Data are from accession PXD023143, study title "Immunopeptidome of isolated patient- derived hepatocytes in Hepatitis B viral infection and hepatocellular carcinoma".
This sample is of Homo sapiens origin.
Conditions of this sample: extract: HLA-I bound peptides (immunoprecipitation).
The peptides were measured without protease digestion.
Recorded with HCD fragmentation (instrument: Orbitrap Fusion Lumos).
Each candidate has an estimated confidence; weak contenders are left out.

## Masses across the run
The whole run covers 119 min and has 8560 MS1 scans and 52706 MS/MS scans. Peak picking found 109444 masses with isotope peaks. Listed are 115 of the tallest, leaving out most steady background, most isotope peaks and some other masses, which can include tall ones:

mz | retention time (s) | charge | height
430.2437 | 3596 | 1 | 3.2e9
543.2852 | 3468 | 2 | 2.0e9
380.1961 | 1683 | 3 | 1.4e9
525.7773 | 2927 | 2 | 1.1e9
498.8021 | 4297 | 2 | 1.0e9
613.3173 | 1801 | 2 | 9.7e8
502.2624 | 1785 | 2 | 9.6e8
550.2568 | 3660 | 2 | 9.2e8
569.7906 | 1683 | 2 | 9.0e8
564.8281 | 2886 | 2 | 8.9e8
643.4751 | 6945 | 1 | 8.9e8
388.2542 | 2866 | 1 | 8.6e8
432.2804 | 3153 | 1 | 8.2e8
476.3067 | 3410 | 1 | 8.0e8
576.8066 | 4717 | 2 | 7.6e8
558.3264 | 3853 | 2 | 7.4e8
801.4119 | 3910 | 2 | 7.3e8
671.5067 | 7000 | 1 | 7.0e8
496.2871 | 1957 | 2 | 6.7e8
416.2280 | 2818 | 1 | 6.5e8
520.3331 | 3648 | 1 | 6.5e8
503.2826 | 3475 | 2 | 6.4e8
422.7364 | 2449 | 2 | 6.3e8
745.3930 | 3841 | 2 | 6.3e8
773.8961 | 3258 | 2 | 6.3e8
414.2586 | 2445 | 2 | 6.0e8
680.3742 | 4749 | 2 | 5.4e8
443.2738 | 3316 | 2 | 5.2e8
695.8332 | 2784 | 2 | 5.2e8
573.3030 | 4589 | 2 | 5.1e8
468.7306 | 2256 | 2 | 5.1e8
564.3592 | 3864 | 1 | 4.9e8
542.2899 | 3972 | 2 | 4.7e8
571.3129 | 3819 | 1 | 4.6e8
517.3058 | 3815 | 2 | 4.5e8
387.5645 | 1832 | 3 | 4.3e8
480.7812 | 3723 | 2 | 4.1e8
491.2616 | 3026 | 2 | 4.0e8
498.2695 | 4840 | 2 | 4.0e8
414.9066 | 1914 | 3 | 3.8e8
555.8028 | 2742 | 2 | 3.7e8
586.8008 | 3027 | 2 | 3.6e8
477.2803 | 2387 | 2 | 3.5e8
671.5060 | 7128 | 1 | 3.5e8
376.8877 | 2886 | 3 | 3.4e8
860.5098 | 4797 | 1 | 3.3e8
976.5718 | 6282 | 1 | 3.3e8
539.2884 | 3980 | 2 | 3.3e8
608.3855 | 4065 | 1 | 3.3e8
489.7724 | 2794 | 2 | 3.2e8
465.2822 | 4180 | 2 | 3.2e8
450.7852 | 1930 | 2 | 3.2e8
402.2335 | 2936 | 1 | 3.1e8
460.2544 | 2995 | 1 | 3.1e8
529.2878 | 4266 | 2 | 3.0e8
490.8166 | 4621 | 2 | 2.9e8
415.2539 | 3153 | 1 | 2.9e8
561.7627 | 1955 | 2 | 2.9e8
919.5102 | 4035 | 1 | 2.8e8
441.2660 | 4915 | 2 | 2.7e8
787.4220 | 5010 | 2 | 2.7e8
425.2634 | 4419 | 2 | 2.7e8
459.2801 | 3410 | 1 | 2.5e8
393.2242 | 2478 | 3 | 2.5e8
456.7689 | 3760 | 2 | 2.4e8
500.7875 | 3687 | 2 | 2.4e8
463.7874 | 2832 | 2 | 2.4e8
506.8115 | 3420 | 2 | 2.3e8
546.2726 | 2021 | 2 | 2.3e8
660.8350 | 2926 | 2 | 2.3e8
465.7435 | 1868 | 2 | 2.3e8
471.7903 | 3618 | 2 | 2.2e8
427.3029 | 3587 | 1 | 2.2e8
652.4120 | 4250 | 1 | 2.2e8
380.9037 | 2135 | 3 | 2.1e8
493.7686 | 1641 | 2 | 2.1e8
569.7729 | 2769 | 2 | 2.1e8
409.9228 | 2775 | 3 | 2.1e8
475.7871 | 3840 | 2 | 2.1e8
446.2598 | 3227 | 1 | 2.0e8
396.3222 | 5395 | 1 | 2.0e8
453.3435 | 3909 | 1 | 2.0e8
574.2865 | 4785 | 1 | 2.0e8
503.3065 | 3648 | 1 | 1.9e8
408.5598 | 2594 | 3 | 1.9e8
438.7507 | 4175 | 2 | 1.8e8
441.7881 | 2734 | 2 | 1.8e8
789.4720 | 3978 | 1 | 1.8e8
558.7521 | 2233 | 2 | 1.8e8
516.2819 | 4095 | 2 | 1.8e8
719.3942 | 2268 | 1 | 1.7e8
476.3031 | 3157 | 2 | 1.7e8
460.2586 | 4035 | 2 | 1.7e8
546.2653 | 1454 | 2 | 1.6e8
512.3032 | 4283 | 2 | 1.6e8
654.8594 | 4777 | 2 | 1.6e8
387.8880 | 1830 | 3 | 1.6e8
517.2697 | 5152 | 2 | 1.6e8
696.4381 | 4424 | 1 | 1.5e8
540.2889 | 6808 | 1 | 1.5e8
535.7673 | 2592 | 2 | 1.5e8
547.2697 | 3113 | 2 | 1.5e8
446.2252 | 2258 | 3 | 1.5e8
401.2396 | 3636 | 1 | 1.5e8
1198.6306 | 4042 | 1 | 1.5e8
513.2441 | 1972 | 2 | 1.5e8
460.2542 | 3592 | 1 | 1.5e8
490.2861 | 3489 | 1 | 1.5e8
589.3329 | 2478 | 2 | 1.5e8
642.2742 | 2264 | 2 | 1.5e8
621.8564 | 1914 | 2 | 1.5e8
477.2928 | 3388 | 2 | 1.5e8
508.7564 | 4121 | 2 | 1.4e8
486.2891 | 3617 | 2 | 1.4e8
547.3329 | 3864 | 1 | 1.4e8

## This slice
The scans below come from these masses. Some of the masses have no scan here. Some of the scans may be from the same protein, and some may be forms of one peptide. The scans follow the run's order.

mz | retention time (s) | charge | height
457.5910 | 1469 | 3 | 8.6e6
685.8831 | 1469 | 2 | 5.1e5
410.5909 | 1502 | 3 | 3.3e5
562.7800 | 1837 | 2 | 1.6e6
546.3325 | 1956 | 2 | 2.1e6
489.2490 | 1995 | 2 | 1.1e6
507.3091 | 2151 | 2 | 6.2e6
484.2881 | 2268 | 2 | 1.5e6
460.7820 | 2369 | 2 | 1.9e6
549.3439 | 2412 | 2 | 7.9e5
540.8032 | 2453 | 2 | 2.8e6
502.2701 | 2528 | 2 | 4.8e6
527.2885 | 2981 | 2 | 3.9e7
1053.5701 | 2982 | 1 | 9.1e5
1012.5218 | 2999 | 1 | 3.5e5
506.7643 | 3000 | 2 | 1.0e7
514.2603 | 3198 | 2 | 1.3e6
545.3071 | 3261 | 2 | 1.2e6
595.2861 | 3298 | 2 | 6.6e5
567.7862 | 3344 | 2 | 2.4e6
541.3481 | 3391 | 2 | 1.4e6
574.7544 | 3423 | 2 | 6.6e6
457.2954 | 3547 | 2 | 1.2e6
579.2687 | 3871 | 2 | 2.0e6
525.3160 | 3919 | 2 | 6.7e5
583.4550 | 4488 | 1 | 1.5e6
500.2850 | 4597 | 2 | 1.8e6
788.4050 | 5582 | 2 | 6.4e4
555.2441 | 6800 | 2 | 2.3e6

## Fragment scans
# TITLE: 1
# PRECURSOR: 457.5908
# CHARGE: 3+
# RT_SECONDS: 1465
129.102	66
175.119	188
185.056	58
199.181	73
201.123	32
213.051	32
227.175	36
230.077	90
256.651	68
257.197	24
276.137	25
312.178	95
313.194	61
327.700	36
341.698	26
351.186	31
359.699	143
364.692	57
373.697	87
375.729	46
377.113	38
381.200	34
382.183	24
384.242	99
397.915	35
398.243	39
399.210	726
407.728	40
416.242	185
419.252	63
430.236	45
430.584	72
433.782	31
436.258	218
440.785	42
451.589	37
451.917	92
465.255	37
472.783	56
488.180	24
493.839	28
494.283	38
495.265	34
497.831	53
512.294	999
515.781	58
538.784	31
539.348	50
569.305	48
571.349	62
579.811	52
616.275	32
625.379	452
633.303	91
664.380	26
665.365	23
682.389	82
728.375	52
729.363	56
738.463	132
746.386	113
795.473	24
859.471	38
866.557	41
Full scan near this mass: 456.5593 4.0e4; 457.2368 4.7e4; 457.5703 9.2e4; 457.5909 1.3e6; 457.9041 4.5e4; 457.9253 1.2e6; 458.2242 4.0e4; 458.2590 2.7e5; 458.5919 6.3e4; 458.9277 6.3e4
Putative peptide: DNM[Oxidation]KKIILSHR
Posterior probability: 0.99
Assignments: [(175.119, "y1+"), (312.178, "y2+"), (399.210, "y3+"), (512.294, "y4+"), (256.651, "y4++"), (625.379, "y5+"), (313.194, "y5++"), (738.463, "y6+"), (866.557, "y7+"), (433.782, "y7++"), (497.831, "y8++"), (571.349, "y9++"), (419.252, "y10+++"), (230.077, "b2+"), (377.113, "b3+"), (633.303, "b5+"), (746.386, "b6+"), (373.697, "b6++"), (859.471, "b7+"), (430.236, "b7++"), (381.200, "y3-H2O+"), (382.183, "y3-NH3+"), (494.283, "y4-H2O+"), (495.265, "y4-NH3+"), (539.348, "y9-CH4SO++"), (213.051, "b2-NH3+"), (488.180, "b4-NH3+"), (569.305, "b5-CH4SO+"), (616.275, "b5-NH3+"), (682.389, "b6-CH4SO+"), (728.375, "b6-H2O+"), (729.363, "b6-NH3+"), (364.692, "b6-H2O++"), (795.473, "b7-CH4SO+"), (436.258, "p-CH4SO+++"), (451.589, "p-H2O+++"), (451.917, "p-NH3+++"), (199.181, "internal II-CO"), (201.123, "internal LS"), (227.175, "internal II"), (257.197, "internal KK"), (276.137, "internal M[Oxidation]K")]

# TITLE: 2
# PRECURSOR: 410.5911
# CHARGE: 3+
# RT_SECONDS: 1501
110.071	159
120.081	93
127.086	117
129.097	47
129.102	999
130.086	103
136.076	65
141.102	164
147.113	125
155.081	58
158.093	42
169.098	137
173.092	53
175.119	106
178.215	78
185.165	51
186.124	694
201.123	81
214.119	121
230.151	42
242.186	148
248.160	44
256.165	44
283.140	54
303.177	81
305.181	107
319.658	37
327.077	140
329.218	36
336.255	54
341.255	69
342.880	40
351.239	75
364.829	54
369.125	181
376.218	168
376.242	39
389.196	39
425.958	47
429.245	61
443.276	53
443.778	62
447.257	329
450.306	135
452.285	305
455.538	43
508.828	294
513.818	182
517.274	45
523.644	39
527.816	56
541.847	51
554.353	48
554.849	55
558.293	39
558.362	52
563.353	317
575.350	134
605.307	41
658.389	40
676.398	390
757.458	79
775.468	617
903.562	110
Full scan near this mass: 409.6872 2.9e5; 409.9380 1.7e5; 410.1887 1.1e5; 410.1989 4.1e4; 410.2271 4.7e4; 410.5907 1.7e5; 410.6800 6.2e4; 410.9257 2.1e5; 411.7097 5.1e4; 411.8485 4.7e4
Putative peptide: NVLKVTKAAGTK
Posterior probability: 0.99
Assignments: [(147.113, "y1+"), (248.160, "y2+"), (305.181, "y3+"), (376.218, "y4+"), (447.257, "y5+"), (575.350, "y6+"), (676.398, "y7+"), (775.468, "y8+"), (903.562, "y9+"), (452.285, "y9++"), (508.828, "y10++"), (558.362, "y11++"), (214.119, "b2+"), (129.102, "y1-H2O+"), (130.086, "y1-NH3+"), (230.151, "y2-H2O+"), (429.245, "y5-H2O+"), (658.389, "y7-H2O+"), (757.458, "y8-H2O+"), (443.276, "y9-H2O++"), (186.124, "a2+"), (201.123, "internal VT"), (242.186, "internal LK"), (329.218, "internal KVT"), (341.255, "internal VLK")]

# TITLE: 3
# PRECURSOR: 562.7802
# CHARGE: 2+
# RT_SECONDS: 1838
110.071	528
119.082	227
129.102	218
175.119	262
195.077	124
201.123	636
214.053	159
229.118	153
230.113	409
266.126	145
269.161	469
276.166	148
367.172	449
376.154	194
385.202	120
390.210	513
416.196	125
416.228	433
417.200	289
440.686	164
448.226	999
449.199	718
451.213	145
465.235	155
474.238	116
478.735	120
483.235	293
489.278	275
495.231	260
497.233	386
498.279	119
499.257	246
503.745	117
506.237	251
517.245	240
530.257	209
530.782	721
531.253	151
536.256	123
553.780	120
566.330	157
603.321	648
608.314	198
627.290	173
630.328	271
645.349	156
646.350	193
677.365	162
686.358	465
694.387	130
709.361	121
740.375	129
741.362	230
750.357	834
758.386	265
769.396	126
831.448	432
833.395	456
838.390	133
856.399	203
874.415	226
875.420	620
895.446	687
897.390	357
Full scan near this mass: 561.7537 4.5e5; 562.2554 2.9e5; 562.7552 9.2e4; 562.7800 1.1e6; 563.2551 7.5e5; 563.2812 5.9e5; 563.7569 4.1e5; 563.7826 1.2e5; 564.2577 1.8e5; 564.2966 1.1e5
Putative peptide: TQHQLTM[Oxidation]HI
Posterior probability: 0.99
Assignments: [(269.161, "y2+"), (416.196, "y3+"), (517.245, "y4+"), (630.328, "y5+"), (758.386, "y6+"), (895.446, "y7+"), (448.226, "y7++"), (230.113, "b2+"), (367.172, "b3+"), (495.231, "b4+"), (608.314, "b5+"), (709.361, "b6+"), (856.399, "b7+"), (497.233, "b8++"), (566.330, "y5-CH4SO+"), (694.387, "y6-CH4SO+"), (740.375, "y6-H2O+"), (741.362, "y6-NH3+"), (831.448, "y7-CH4SO+"), (416.228, "y7-CH4SO++"), (503.745, "y8-NH3++"), (838.390, "b7-H2O+"), (530.782, "p-CH4SO++"), (553.780, "p-H2O++"), (110.071, "imm H")]

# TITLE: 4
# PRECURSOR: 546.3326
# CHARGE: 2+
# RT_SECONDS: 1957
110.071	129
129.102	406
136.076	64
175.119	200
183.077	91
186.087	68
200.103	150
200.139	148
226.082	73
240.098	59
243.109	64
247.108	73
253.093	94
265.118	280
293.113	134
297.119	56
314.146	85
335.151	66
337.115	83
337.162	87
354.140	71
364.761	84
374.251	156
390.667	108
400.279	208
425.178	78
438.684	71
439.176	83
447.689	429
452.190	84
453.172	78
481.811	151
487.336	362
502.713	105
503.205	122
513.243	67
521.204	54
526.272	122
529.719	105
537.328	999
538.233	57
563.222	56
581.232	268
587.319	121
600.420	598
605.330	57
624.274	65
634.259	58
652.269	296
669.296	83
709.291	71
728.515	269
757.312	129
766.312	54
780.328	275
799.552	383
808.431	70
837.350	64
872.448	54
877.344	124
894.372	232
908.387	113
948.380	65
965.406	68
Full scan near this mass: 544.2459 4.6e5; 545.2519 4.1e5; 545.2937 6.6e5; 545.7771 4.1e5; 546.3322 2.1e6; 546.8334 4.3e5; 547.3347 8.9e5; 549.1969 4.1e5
Putative peptide: EYAKLLAKR
Posterior probability: 0.99
Assignments: [(175.119, "y1+"), (374.251, "y3+"), (487.336, "y4+"), (600.420, "y5+"), (728.515, "y6+"), (364.761, "y6++"), (799.552, "y7+"), (400.279, "y7++"), (481.811, "y8++"), (293.113, "b2+"), (605.330, "b5+"), (587.319, "b5-H2O+"), (265.118, "a2+"), (537.328, "p-H2O++"), (200.139, "internal AK"), (136.076, "imm Y")]

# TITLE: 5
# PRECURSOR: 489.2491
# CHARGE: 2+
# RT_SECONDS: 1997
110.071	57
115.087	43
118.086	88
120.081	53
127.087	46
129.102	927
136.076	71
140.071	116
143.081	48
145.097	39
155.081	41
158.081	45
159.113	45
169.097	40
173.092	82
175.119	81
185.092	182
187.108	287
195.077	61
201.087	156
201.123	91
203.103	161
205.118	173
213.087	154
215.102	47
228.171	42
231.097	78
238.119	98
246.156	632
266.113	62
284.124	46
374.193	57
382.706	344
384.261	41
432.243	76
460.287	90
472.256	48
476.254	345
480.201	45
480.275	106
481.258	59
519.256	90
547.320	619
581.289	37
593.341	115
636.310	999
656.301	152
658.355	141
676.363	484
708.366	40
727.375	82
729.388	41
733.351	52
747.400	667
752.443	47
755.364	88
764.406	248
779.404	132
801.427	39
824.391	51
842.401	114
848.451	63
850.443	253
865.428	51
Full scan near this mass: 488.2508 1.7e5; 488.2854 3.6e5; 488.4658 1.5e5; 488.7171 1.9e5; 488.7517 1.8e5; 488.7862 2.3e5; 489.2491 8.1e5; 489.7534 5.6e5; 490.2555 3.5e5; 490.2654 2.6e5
Putative peptide: ETAESRVSV
Posterior probability: 0.99
Assignments: [(118.086, "y1+"), (205.118, "y2+"), (460.287, "y4+"), (547.320, "y5+"), (676.363, "y6+"), (747.400, "y7+"), (848.451, "y8+"), (231.097, "b2+"), (187.108, "y2-H2O+"), (658.355, "y6-H2O+"), (729.388, "y7-H2O+"), (213.087, "b2-H2O+"), (284.124, "b3-H2O+"), (656.301, "b6-H2O+"), (755.364, "b7-H2O+"), (842.401, "b8-H2O+"), (203.103, "a2+")]

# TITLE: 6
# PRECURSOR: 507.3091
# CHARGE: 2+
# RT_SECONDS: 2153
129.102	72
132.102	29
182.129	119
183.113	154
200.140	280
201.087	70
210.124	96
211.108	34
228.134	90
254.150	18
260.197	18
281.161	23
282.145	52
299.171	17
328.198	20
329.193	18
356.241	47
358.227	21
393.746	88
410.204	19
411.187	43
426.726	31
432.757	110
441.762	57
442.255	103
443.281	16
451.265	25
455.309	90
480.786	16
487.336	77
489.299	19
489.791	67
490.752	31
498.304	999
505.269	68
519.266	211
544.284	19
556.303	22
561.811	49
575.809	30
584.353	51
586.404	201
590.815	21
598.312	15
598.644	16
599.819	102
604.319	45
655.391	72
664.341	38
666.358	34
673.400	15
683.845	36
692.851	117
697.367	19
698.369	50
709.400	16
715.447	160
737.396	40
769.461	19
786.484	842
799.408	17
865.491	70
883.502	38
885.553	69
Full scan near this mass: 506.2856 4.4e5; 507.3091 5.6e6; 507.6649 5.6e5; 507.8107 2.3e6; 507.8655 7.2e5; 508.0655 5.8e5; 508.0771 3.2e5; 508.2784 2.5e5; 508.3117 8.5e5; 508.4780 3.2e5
Putative peptide: QVAEVRAKL
Posterior probability: 0.99
Assignments: [(132.102, "y1+"), (260.197, "y2+"), (487.336, "y4+"), (586.404, "y5+"), (715.447, "y6+"), (358.227, "y6++"), (786.484, "y7+"), (393.746, "y7++"), (885.553, "y8+"), (443.281, "y8++"), (228.134, "b2+"), (299.171, "b3+"), (441.762, "b8++"), (769.461, "y7-NH3+"), (210.124, "b2-H2O+"), (211.108, "b2-NH3+"), (281.161, "b3-H2O+"), (282.145, "b3-NH3+"), (410.204, "b4-H2O+"), (411.187, "b4-NH3+"), (666.358, "b6-NH3+"), (737.396, "b7-NH3+"), (865.491, "b8-NH3+"), (432.757, "b8-H2O++"), (200.140, "a2+"), (498.304, "p-H2O++"), (201.087, "internal AE"), (356.241, "internal RAK"), (455.309, "internal VRAK")]

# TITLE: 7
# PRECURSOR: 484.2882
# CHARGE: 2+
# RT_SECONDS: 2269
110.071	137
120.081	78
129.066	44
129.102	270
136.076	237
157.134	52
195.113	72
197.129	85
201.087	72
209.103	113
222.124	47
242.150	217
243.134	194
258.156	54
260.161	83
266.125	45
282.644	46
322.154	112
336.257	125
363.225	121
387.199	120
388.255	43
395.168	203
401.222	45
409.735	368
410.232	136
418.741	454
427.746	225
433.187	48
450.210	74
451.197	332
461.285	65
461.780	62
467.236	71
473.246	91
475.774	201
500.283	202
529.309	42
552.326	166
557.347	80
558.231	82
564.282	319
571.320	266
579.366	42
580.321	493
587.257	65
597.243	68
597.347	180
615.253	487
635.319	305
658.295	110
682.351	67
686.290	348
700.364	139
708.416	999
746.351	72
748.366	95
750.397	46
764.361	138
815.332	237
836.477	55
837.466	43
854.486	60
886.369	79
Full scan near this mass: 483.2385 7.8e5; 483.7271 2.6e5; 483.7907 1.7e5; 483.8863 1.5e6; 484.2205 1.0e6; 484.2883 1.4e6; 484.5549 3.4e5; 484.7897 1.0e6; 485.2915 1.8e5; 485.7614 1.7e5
Putative peptide: [Gln->pyro-Glu]-QQRAIKQI
Posterior probability: 0.80
Could also be: anything else (prob. 0.20)
Assignments: [(260.161, "y2+"), (388.255, "y3+"), (467.236, "b4+"), (580.321, "b5+"), (708.416, "b6+"), (836.477, "b7+"), (418.741, "b7++"), (242.150, "y2-H2O+"), (243.134, "y2-NH3+"), (450.210, "b4-NH3+"), (409.735, "b7-H2O++"), (410.232, "b7-NH3++"), (552.326, "a5+"), (475.774, "p-NH3++")]

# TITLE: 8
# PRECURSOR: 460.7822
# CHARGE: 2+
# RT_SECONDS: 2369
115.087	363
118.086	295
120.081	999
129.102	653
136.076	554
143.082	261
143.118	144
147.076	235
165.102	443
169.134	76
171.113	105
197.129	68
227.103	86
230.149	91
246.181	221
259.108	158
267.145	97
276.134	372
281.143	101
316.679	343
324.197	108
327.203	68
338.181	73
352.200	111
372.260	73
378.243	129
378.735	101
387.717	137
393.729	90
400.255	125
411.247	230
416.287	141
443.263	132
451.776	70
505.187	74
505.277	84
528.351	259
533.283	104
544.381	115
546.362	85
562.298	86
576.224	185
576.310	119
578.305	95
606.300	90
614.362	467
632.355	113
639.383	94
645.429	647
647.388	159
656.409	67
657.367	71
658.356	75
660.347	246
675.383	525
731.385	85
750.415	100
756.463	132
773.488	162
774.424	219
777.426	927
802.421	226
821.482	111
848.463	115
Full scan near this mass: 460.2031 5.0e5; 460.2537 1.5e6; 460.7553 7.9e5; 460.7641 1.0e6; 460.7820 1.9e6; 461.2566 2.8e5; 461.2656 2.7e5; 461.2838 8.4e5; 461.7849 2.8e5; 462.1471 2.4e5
Putative peptide: FQTKGIKV
Posterior probability: 0.99
Assignments: [(118.086, "y1+"), (246.181, "y2+"), (416.287, "y4+"), (544.381, "y5+"), (645.429, "y6+"), (773.488, "y7+"), (276.134, "b2+"), (505.277, "b4+"), (562.298, "b5+"), (675.383, "b6+"), (756.463, "y7-NH3+"), (378.243, "y7-H2O++"), (378.735, "y7-NH3++"), (259.108, "b2-NH3+"), (657.367, "b6-H2O+"), (658.356, "b6-NH3+"), (393.729, "b7-NH3++"), (647.388, "a6+"), (451.776, "p-H2O++"), (400.255, "internal TKGI"), (120.081, "imm F")]

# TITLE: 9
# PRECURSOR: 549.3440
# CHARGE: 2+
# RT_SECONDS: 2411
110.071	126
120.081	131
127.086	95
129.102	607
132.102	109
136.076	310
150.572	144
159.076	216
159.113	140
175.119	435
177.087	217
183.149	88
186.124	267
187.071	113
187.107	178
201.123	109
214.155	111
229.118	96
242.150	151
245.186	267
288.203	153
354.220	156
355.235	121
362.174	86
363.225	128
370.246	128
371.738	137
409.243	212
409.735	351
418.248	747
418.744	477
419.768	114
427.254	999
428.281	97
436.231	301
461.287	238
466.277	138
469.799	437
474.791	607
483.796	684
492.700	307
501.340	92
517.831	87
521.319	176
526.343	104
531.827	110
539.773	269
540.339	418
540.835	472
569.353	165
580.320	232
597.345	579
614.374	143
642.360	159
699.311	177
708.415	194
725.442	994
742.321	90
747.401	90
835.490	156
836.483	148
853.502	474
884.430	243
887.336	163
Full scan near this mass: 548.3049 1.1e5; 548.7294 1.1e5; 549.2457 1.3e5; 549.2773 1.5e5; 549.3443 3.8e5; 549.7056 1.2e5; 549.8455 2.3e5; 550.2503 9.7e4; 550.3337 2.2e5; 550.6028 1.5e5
Putative peptide: QQRAIKQII
Posterior probability: 0.98
Assignments: [(132.102, "y1+"), (245.186, "y2+"), (501.340, "y4+"), (597.345, "b5+"), (725.442, "b6+"), (363.225, "b6++"), (853.502, "b7+"), (427.254, "b7++"), (483.796, "b8++"), (355.235, "y3-H2O+"), (580.320, "b5-NH3+"), (708.415, "b6-NH3+"), (354.220, "b6-H2O++"), (835.490, "b7-H2O+"), (418.248, "b7-H2O++"), (418.744, "b7-NH3++"), (474.791, "b8-H2O++"), (569.353, "a5+"), (540.339, "p-H2O++"), (540.835, "p-NH3++"), (214.155, "internal QI-CO"), (242.150, "internal QI"), (370.246, "internal IKQ")]

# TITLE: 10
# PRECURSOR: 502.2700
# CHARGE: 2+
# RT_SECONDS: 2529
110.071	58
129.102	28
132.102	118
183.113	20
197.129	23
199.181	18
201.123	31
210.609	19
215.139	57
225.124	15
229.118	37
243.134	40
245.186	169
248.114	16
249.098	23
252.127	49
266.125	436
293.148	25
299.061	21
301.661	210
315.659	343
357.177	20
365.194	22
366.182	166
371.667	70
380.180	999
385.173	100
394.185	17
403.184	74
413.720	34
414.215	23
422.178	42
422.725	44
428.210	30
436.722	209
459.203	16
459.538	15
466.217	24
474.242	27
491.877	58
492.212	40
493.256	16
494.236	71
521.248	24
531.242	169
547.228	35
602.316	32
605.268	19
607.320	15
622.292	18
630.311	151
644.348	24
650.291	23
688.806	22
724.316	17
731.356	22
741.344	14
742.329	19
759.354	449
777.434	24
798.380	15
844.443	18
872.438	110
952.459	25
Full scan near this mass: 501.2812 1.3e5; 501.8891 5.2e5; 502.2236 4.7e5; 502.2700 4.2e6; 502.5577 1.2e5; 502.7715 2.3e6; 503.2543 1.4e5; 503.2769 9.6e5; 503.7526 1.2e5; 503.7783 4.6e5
Putative peptide: HQHQVELI
Posterior probability: 0.99
Assignments: [(132.102, "y1+"), (245.186, "y2+"), (266.125, "b2+"), (403.184, "b3+"), (531.242, "b4+"), (630.311, "b5+"), (315.659, "b5++"), (759.354, "b6+"), (380.180, "b6++"), (872.438, "b7+"), (436.722, "b7++"), (248.114, "b2-H2O+"), (249.098, "b2-NH3+"), (385.173, "b3-H2O+"), (741.344, "b6-H2O+"), (742.329, "b6-NH3+"), (371.667, "b6-NH3++"), (428.210, "b7-NH3++"), (602.316, "a5+"), (731.356, "a6+"), (844.443, "a7+"), (201.123, "internal VE-CO"), (215.139, "internal EL-CO"), (225.124, "internal EL-H2O"), (229.118, "internal VE"), (243.134, "internal EL"), (357.177, "internal QVE"), (365.194, "internal HQV"), (394.185, "internal QHQ"), (493.256, "internal QHQV"), (494.236, "internal HQVE"), (110.071, "imm H")]

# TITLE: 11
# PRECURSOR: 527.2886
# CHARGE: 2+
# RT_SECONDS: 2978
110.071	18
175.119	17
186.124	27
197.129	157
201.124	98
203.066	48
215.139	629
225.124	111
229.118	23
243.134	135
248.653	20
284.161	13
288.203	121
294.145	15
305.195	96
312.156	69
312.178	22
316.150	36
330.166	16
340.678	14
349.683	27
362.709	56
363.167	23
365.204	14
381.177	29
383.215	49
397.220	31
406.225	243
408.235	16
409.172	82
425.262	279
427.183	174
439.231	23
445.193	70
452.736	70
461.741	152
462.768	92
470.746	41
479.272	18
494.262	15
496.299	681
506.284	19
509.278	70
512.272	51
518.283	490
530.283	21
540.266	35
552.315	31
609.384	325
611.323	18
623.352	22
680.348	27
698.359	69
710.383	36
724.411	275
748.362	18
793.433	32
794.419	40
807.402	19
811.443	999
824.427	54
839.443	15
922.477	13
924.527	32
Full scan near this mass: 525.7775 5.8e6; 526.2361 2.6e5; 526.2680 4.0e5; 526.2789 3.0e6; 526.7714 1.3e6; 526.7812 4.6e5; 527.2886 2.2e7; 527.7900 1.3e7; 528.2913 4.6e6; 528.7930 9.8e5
Putative peptide: ELSDIAHRI
Posterior probability: 0.99
Assignments: [(288.203, "y2+"), (425.262, "y3+"), (496.299, "y4+"), (248.653, "y4++"), (609.384, "y5+"), (305.195, "y5++"), (724.411, "y6+"), (362.709, "y6++"), (811.443, "y7+"), (406.225, "y7++"), (924.527, "y8+"), (462.768, "y8++"), (243.134, "b2+"), (330.166, "b3+"), (445.193, "b4+"), (922.477, "b8+"), (461.741, "b8++"), (408.235, "y3-NH3+"), (479.272, "y4-NH3+"), (793.433, "y7-H2O+"), (794.419, "y7-NH3+"), (397.220, "y7-H2O++"), (225.124, "b2-H2O+"), (312.156, "b3-H2O+"), (427.183, "b4-H2O+"), (540.266, "b5-H2O+"), (748.362, "b7-H2O+"), (452.736, "b8-H2O++"), (215.139, "a2+"), (518.283, "p-H2O++"), (201.124, "internal LS"), (203.066, "internal SD"), (229.118, "internal DI"), (316.150, "internal LSD"), (365.204, "internal AHR"), (110.071, "imm H")]

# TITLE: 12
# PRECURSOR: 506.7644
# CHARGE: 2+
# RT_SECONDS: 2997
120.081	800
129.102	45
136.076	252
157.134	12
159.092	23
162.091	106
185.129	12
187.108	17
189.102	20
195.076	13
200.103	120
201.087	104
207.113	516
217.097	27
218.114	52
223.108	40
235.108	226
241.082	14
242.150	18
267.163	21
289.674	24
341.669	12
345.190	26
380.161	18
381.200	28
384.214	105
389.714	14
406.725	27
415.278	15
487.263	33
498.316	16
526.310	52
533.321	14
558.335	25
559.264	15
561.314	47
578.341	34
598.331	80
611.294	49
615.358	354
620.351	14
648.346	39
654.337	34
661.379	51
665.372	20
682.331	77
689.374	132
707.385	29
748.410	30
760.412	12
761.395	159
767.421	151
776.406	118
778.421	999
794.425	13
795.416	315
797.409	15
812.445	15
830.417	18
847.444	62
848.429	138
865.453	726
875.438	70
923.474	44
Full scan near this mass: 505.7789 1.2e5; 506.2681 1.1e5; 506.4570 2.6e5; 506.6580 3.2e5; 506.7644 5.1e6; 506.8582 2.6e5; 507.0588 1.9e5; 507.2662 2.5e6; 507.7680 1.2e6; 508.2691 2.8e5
Putative peptide: FSYGRALQA
Posterior probability: 0.99
Assignments: [(218.114, "y2+"), (558.335, "y5+"), (615.358, "y6+"), (778.421, "y7+"), (389.714, "y7++"), (865.453, "y8+"), (235.108, "b2+"), (611.294, "b5+"), (682.331, "b6+"), (341.669, "b6++"), (795.416, "b7+"), (923.474, "b8+"), (200.103, "y2-H2O+"), (201.087, "y2-NH3+"), (598.331, "y6-NH3+"), (761.395, "y7-NH3+"), (381.200, "y7-NH3++"), (847.444, "y8-H2O+"), (848.429, "y8-NH3+"), (217.097, "b2-H2O+"), (380.161, "b3-H2O+"), (207.113, "a2+"), (654.337, "a6+"), (767.421, "a7+"), (157.134, "internal AL-CO"), (185.129, "internal AL"), (242.150, "internal LQ"), (120.081, "imm F"), (136.076, "imm Y")]

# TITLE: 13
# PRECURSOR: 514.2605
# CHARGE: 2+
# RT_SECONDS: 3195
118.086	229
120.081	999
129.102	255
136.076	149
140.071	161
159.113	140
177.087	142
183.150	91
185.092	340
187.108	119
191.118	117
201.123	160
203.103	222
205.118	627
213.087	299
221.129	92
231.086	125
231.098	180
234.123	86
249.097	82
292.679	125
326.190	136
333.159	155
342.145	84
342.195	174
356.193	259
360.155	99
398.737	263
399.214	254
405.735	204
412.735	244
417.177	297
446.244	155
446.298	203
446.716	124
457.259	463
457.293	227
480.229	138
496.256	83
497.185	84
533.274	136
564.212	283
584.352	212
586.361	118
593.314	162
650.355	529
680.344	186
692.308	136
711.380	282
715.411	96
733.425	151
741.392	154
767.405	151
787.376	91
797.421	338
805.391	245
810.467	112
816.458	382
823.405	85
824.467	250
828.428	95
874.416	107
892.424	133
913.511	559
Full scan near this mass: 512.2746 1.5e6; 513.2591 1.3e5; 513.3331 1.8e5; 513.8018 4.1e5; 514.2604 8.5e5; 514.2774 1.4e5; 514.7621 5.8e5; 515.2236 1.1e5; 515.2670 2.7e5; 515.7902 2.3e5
Putative peptide: ETFGM[Oxidation]KLSV
Posterior probability: 0.99
Assignments: [(118.086, "y1+"), (205.118, "y2+"), (446.298, "y4+"), (650.355, "y6+"), (797.421, "y7+"), (399.214, "y7++"), (231.098, "b2+"), (823.405, "b7+"), (187.108, "y2-H2O+"), (733.425, "y7-CH4SO+"), (213.087, "b2-H2O+"), (360.155, "b3-H2O+"), (417.177, "b4-H2O+"), (564.212, "b5-H2O+"), (692.308, "b6-H2O+"), (805.391, "b7-H2O+"), (892.424, "b8-H2O+"), (446.716, "b8-H2O++"), (203.103, "a2+"), (201.123, "internal LS"), (333.159, "internal GM[Oxidation]K"), (446.244, "internal GM[Oxidation]KL"), (480.229, "internal FGM[Oxidation]K"), (120.081, "imm F")]

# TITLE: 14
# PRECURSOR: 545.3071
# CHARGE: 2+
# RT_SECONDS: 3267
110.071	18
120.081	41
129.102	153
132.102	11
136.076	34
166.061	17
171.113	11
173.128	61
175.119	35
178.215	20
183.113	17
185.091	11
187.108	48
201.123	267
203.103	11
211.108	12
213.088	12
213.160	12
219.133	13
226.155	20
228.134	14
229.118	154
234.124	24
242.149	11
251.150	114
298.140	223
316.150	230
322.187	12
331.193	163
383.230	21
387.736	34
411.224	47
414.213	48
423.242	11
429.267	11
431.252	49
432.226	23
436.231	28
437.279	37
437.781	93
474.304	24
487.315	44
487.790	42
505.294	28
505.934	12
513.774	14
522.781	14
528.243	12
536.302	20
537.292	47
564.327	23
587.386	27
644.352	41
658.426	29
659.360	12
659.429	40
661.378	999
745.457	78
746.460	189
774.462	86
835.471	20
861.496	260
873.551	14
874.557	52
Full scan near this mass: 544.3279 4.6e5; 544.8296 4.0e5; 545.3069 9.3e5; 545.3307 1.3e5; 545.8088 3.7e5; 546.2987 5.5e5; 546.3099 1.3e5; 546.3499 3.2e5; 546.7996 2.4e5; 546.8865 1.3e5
Putative peptide: DLSIPKNFR
Posterior probability: 0.99
Assignments: [(175.119, "y1+"), (322.187, "y2+"), (436.231, "y3+"), (564.327, "y4+"), (661.378, "y5+"), (331.193, "y5++"), (774.462, "y6+"), (387.736, "y6++"), (861.496, "y7+"), (431.252, "y7++"), (487.790, "y8++"), (229.118, "b2+"), (316.150, "b3+"), (644.352, "y5-NH3+"), (211.108, "b2-H2O+"), (298.140, "b3-H2O+"), (411.224, "b4-H2O+"), (201.123, "a2+"), (536.302, "p-H2O++"), (226.155, "internal PK"), (120.081, "imm F")]
Probably co-isolated: DVKSALSIVR, 2+, precursor 544.33. Ions: y4+ 474.304, y5+ 587.386, y6+ 658.426, y7+ 745.457, y8+ 873.551

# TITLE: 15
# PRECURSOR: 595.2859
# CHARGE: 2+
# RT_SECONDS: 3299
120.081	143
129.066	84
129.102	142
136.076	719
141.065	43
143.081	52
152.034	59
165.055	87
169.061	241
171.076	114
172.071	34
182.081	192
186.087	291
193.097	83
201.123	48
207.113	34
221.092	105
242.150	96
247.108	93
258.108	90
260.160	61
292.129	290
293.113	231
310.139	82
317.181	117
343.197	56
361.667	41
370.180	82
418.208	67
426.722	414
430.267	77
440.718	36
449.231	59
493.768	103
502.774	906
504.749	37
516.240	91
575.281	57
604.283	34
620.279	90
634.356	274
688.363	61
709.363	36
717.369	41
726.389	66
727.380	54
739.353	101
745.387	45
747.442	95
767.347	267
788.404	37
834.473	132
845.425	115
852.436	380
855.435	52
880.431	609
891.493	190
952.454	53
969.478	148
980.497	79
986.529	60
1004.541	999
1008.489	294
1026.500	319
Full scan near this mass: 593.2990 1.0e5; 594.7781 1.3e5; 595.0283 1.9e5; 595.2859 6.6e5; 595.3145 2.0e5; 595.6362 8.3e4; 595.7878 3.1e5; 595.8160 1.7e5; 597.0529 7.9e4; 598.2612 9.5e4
Putative peptide: YGNERFIQY
Posterior probability: 0.99
Assignments: [(182.081, "y1+"), (310.139, "y2+"), (726.389, "y5+"), (855.435, "y6+"), (969.478, "y7+"), (1026.500, "y8+"), (221.092, "b2+"), (620.279, "b5+"), (767.347, "b6+"), (880.431, "b7+"), (440.718, "b7++"), (1008.489, "b8+"), (504.749, "b8++"), (292.129, "y2-H2O+"), (293.113, "y2-NH3+"), (709.363, "y5-NH3+"), (952.454, "y7-NH3+"), (193.097, "a2+"), (739.353, "a6+"), (852.436, "a7+"), (980.497, "a8+"), (120.081, "imm F"), (136.076, "imm Y")]

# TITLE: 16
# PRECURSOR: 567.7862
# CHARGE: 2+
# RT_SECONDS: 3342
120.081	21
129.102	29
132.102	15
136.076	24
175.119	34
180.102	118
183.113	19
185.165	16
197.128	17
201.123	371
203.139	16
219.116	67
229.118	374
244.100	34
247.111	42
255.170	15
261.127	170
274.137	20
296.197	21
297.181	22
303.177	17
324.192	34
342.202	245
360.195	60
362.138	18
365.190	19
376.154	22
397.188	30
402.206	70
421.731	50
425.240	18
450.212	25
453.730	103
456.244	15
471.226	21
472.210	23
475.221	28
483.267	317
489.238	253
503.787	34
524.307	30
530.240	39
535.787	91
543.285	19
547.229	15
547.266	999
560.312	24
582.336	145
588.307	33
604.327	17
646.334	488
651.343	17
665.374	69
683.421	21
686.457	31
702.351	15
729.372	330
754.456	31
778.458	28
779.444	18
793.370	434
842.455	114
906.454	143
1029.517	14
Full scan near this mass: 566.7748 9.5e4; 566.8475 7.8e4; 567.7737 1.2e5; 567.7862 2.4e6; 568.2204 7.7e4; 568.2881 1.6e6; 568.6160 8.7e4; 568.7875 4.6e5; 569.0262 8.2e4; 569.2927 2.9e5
Putative peptide: unidentified

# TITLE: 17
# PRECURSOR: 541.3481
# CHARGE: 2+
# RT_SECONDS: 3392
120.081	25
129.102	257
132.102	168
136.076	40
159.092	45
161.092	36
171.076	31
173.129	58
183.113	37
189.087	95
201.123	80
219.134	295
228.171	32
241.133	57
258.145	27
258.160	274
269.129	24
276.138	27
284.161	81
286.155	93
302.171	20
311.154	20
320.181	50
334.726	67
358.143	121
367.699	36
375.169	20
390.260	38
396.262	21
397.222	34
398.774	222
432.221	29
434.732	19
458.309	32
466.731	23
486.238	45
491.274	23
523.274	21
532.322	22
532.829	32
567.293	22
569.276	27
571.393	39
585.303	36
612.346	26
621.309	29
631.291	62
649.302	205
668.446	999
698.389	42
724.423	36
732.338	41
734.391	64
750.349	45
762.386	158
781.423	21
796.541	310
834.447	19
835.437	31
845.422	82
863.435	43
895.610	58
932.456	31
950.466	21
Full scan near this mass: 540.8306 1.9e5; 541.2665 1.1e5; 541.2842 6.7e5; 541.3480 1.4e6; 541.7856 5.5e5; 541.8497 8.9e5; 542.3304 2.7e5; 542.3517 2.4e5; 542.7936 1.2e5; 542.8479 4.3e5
Putative peptide: WVKPIIIGR
Posterior probability: 0.99
Assignments: [(458.309, "y4+"), (571.393, "y5+"), (668.446, "y6+"), (334.726, "y6++"), (796.541, "y7+"), (398.774, "y7++"), (895.610, "y8+"), (286.155, "b2+"), (390.260, "y7-NH3++"), (397.222, "b3-NH3+"), (258.160, "a2+"), (532.829, "p-NH3++"), (228.171, "internal VK"), (159.092, "imm W")]

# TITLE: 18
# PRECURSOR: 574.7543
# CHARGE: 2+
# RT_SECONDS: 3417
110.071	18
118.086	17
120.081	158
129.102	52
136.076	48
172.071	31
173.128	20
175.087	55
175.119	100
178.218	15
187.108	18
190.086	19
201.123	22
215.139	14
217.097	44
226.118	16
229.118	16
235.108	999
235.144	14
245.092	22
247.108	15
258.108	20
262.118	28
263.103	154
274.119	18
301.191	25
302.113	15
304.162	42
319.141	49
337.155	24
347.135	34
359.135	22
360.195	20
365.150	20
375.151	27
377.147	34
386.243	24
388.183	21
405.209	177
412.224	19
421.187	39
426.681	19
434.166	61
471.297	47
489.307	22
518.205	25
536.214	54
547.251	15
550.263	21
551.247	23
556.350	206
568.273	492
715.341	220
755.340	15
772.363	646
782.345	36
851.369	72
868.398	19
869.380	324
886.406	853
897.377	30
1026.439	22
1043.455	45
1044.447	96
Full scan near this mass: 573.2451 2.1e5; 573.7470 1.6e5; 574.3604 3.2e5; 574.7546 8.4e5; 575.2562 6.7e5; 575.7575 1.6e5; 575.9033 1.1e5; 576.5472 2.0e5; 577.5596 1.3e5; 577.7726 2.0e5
Putative peptide: DFNGFYTER
Posterior probability: 0.99
Assignments: [(175.119, "y1+"), (304.162, "y2+"), (405.209, "y3+"), (568.273, "y4+"), (715.341, "y5+"), (772.363, "y6+"), (886.406, "y7+"), (263.103, "b2+"), (377.147, "b3+"), (434.166, "b4+"), (388.183, "y3-NH3+"), (550.263, "y4-H2O+"), (551.247, "y4-NH3+"), (755.340, "y6-NH3+"), (868.398, "y7-H2O+"), (869.380, "y7-NH3+"), (245.092, "b2-H2O+"), (359.135, "b3-H2O+"), (235.108, "a2+"), (172.071, "internal NG"), (262.118, "internal FN"), (319.141, "internal FNG"), (120.081, "imm F"), (136.076, "imm Y")]

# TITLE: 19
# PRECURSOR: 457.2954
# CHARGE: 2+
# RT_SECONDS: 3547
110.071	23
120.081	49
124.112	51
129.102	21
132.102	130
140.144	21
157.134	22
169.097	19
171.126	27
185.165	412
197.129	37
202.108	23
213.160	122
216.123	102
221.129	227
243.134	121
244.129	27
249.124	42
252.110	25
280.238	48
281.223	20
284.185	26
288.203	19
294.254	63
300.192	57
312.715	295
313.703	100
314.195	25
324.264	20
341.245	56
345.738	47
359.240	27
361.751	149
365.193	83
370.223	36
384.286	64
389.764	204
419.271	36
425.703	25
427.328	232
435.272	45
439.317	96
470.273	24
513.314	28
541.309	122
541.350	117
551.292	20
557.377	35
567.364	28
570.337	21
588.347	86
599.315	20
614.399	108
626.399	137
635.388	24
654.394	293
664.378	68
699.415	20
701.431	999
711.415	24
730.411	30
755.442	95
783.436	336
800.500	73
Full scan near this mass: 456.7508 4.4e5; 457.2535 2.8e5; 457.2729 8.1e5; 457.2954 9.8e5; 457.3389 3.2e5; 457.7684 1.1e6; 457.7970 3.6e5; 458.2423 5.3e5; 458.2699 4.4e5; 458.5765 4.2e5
Putative peptide: LVSGVVARL
Posterior probability: 0.99
Assignments: [(132.102, "y1+"), (288.203, "y2+"), (359.240, "y3+"), (557.377, "y5+"), (614.399, "y6+"), (701.431, "y7+"), (800.500, "y8+"), (213.160, "b2+"), (300.192, "b3+"), (185.165, "a2+"), (244.129, "internal VSG")]

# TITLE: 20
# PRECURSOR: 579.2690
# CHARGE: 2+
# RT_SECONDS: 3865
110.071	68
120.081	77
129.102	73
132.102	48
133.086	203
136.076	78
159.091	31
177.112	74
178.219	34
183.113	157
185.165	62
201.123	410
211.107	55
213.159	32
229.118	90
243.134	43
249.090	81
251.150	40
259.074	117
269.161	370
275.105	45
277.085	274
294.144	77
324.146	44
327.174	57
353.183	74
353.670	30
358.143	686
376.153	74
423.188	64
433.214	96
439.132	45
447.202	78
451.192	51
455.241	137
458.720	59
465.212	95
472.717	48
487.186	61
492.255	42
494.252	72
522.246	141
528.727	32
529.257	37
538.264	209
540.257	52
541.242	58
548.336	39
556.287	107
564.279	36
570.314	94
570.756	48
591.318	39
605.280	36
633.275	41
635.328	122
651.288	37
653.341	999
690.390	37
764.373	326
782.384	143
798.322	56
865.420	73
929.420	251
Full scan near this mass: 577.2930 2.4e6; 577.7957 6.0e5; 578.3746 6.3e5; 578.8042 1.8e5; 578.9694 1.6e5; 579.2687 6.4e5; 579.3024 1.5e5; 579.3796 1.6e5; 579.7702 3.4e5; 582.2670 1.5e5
Putative peptide: EVM[Oxidation]EPTWHI
Posterior probability: 0.99
Assignments: [(132.102, "y1+"), (269.161, "y2+"), (455.241, "y3+"), (556.287, "y4+"), (653.341, "y5+"), (327.174, "y5++"), (782.384, "y6+"), (929.420, "y7+"), (465.212, "y7++"), (229.118, "b2+"), (376.153, "b3+"), (251.150, "y2-H2O+"), (635.328, "y5-H2O+"), (764.373, "y6-H2O+"), (865.420, "y7-CH4SO+"), (433.214, "y7-CH4SO++"), (211.107, "b2-H2O+"), (358.143, "b3-H2O+"), (487.186, "b4-H2O+"), (201.123, "a2+"), (570.756, "p-NH3++"), (249.090, "internal M[Oxidation]E-CO"), (259.074, "internal M[Oxidation]E-H2O"), (277.085, "internal M[Oxidation]E"), (324.146, "internal WH"), (522.246, "internal PTWH"), (110.071, "imm H"), (159.091, "imm W")]

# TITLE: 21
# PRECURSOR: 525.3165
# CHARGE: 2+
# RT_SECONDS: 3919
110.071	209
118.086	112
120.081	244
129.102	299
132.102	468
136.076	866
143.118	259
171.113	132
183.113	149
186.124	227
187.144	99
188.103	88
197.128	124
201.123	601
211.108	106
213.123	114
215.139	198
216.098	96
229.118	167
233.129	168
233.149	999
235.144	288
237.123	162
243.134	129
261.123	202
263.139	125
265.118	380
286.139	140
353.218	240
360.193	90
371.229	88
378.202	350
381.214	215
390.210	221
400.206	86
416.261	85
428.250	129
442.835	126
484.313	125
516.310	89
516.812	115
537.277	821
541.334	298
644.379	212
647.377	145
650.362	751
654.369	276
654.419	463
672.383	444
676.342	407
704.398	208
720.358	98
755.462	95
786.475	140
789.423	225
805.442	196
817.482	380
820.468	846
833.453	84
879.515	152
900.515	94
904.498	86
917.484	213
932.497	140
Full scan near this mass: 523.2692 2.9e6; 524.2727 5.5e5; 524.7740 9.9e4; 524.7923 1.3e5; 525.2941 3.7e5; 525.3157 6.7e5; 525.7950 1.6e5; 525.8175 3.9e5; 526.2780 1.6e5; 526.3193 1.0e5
Putative peptide: VAKEIIYTL
Posterior probability: 0.95
Assignments: [(132.102, "y1+"), (233.149, "y2+"), (879.515, "y7+"), (171.113, "b2+"), (428.250, "b4+"), (541.334, "b5+"), (654.419, "b6+"), (817.482, "b7+"), (215.139, "y2-H2O+"), (378.202, "y3-H2O+"), (900.515, "b8-H2O+"), (143.118, "a2+"), (516.310, "p-H2O++"), (353.218, "internal KEI-H2O"), (371.229, "internal KEI"), (484.313, "internal KEII"), (136.076, "imm Y")]

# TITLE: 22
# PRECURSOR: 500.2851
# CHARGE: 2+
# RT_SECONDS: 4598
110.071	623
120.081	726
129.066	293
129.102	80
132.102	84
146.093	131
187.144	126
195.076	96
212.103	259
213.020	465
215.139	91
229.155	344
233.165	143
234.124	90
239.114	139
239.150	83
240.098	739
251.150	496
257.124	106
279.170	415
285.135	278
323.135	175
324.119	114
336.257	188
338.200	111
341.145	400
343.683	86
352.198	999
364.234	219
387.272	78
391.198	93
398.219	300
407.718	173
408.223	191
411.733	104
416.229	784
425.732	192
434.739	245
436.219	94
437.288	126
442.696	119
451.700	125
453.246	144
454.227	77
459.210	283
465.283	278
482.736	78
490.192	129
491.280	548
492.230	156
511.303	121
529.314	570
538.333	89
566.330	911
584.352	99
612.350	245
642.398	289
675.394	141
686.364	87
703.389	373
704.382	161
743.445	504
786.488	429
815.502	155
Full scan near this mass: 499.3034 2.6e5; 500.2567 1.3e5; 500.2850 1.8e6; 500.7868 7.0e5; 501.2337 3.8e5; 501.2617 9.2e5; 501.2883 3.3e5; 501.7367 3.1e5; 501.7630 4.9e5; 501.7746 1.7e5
Putative peptide: QQTLLHFI
Posterior probability: 0.99
Assignments: [(132.102, "y1+"), (279.170, "y2+"), (416.229, "y3+"), (529.314, "y4+"), (642.398, "y5+"), (743.445, "y6+"), (257.124, "b2+"), (434.739, "b7++"), (398.219, "y3-H2O+"), (511.303, "y4-H2O+"), (239.114, "b2-H2O+"), (240.098, "b2-NH3+"), (341.145, "b3-NH3+"), (453.246, "b4-H2O+"), (454.227, "b4-NH3+"), (566.330, "b5-H2O+"), (703.389, "b6-H2O+"), (352.198, "b6-H2O++"), (425.732, "b7-H2O++"), (491.280, "p-H2O++"), (187.144, "internal TL-CO"), (215.139, "internal TL"), (251.150, "internal LH"), (285.135, "internal HF"), (364.234, "internal LLH"), (465.283, "internal TLLH"), (110.071, "imm H"), (120.081, "imm F")]

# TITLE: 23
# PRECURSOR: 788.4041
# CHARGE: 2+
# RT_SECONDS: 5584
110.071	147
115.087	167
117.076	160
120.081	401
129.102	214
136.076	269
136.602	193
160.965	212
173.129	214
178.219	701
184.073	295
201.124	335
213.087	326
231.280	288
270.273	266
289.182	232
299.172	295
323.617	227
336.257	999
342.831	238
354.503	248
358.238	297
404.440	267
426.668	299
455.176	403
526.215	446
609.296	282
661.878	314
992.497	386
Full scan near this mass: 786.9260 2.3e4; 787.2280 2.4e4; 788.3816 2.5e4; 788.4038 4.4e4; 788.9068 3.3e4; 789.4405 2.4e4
Putative peptide: unknown

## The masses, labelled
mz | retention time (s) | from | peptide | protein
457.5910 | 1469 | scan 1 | DNM[Oxidation]KKIILSHR | ABHD2
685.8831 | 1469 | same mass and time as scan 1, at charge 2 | DNM[Oxidation]KKIILSHR | ABHD2
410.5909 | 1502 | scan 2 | NVLKVTKAAGTK | RPS11
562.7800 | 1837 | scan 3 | TQHQLTM[Oxidation]HI | RREB1
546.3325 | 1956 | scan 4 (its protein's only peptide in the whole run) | EYAKLLAKR | RPS6 (rests on one peptide)
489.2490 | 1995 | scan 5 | ETAESRVSV | RNF20
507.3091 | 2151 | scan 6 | QVAEVRAKL | APOE
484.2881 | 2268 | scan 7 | [Gln->pyro-Glu]-QQRAIKQI (uncertain) | EIF4A3, if the peptide is right
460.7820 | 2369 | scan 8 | FQTKGIKV | DDX24
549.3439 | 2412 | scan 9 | QQRAIKQII | EIF4A3
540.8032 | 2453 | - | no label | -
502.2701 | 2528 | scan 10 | HQHQVELI | RNF20
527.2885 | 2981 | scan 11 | ELSDIAHRI | ALDOA
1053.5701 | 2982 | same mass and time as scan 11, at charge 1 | ELSDIAHRI | ALDOA
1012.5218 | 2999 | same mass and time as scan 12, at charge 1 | FSYGRALQA | ALDOA (or a close relative)
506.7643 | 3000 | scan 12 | FSYGRALQA | ALDOA (or a close relative)
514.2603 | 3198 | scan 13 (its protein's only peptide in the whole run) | ETFGM[Oxidation]KLSV | MAP1LC3B2 (or a close relative) (rests on one peptide)
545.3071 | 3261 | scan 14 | DLSIPKNFR | RREB1
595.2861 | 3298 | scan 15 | YGNERFIQY | PICALM
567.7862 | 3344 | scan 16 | no label | -
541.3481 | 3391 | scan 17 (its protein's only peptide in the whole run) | WVKPIIIGR | IDH1 (rests on one peptide)
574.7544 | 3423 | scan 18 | DFNGFYTER | TUBGCP2
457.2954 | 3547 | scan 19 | LVSGVVARL | VAT1
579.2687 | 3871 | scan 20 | EVM[Oxidation]EPTWHI | TUBGCP2
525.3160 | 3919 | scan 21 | VAKEIIYTL | TUBGCP2
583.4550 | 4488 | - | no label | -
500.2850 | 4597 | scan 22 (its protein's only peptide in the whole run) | QQTLLHFI | NR1H4 (rests on one peptide)
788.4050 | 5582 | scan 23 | no label | -
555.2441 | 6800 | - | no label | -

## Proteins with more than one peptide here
- Scans 3 and 14: 2 peptides of Ras-responsive element-binding protein 1 (RREB1, Q92766). These scans cover residues 77-85 and 936-944 of its 1687 residues.
- Scans 5 and 10: 2 peptides of E3 ubiquitin-protein ligase BRE1A (RNF20, Q5VTR2). These scans cover residues 258-266 and 416-423 of its 975 residues.
- Scans 11 and 12: 2 peptides of Fructose-bisphosphate aldolase A (ALDOA, P04075). These scans cover residues 15-23 and 300-308 of its 364 residues. 1 of the peptides could also come from a close relative.
- Scans 18, 20 and 21: 3 peptides of Gamma-tubulin complex component 2 (TUBGCP2, Q9BSJ2). These scans cover residues 471-479, 700-708 and 860-868 of its 902 residues.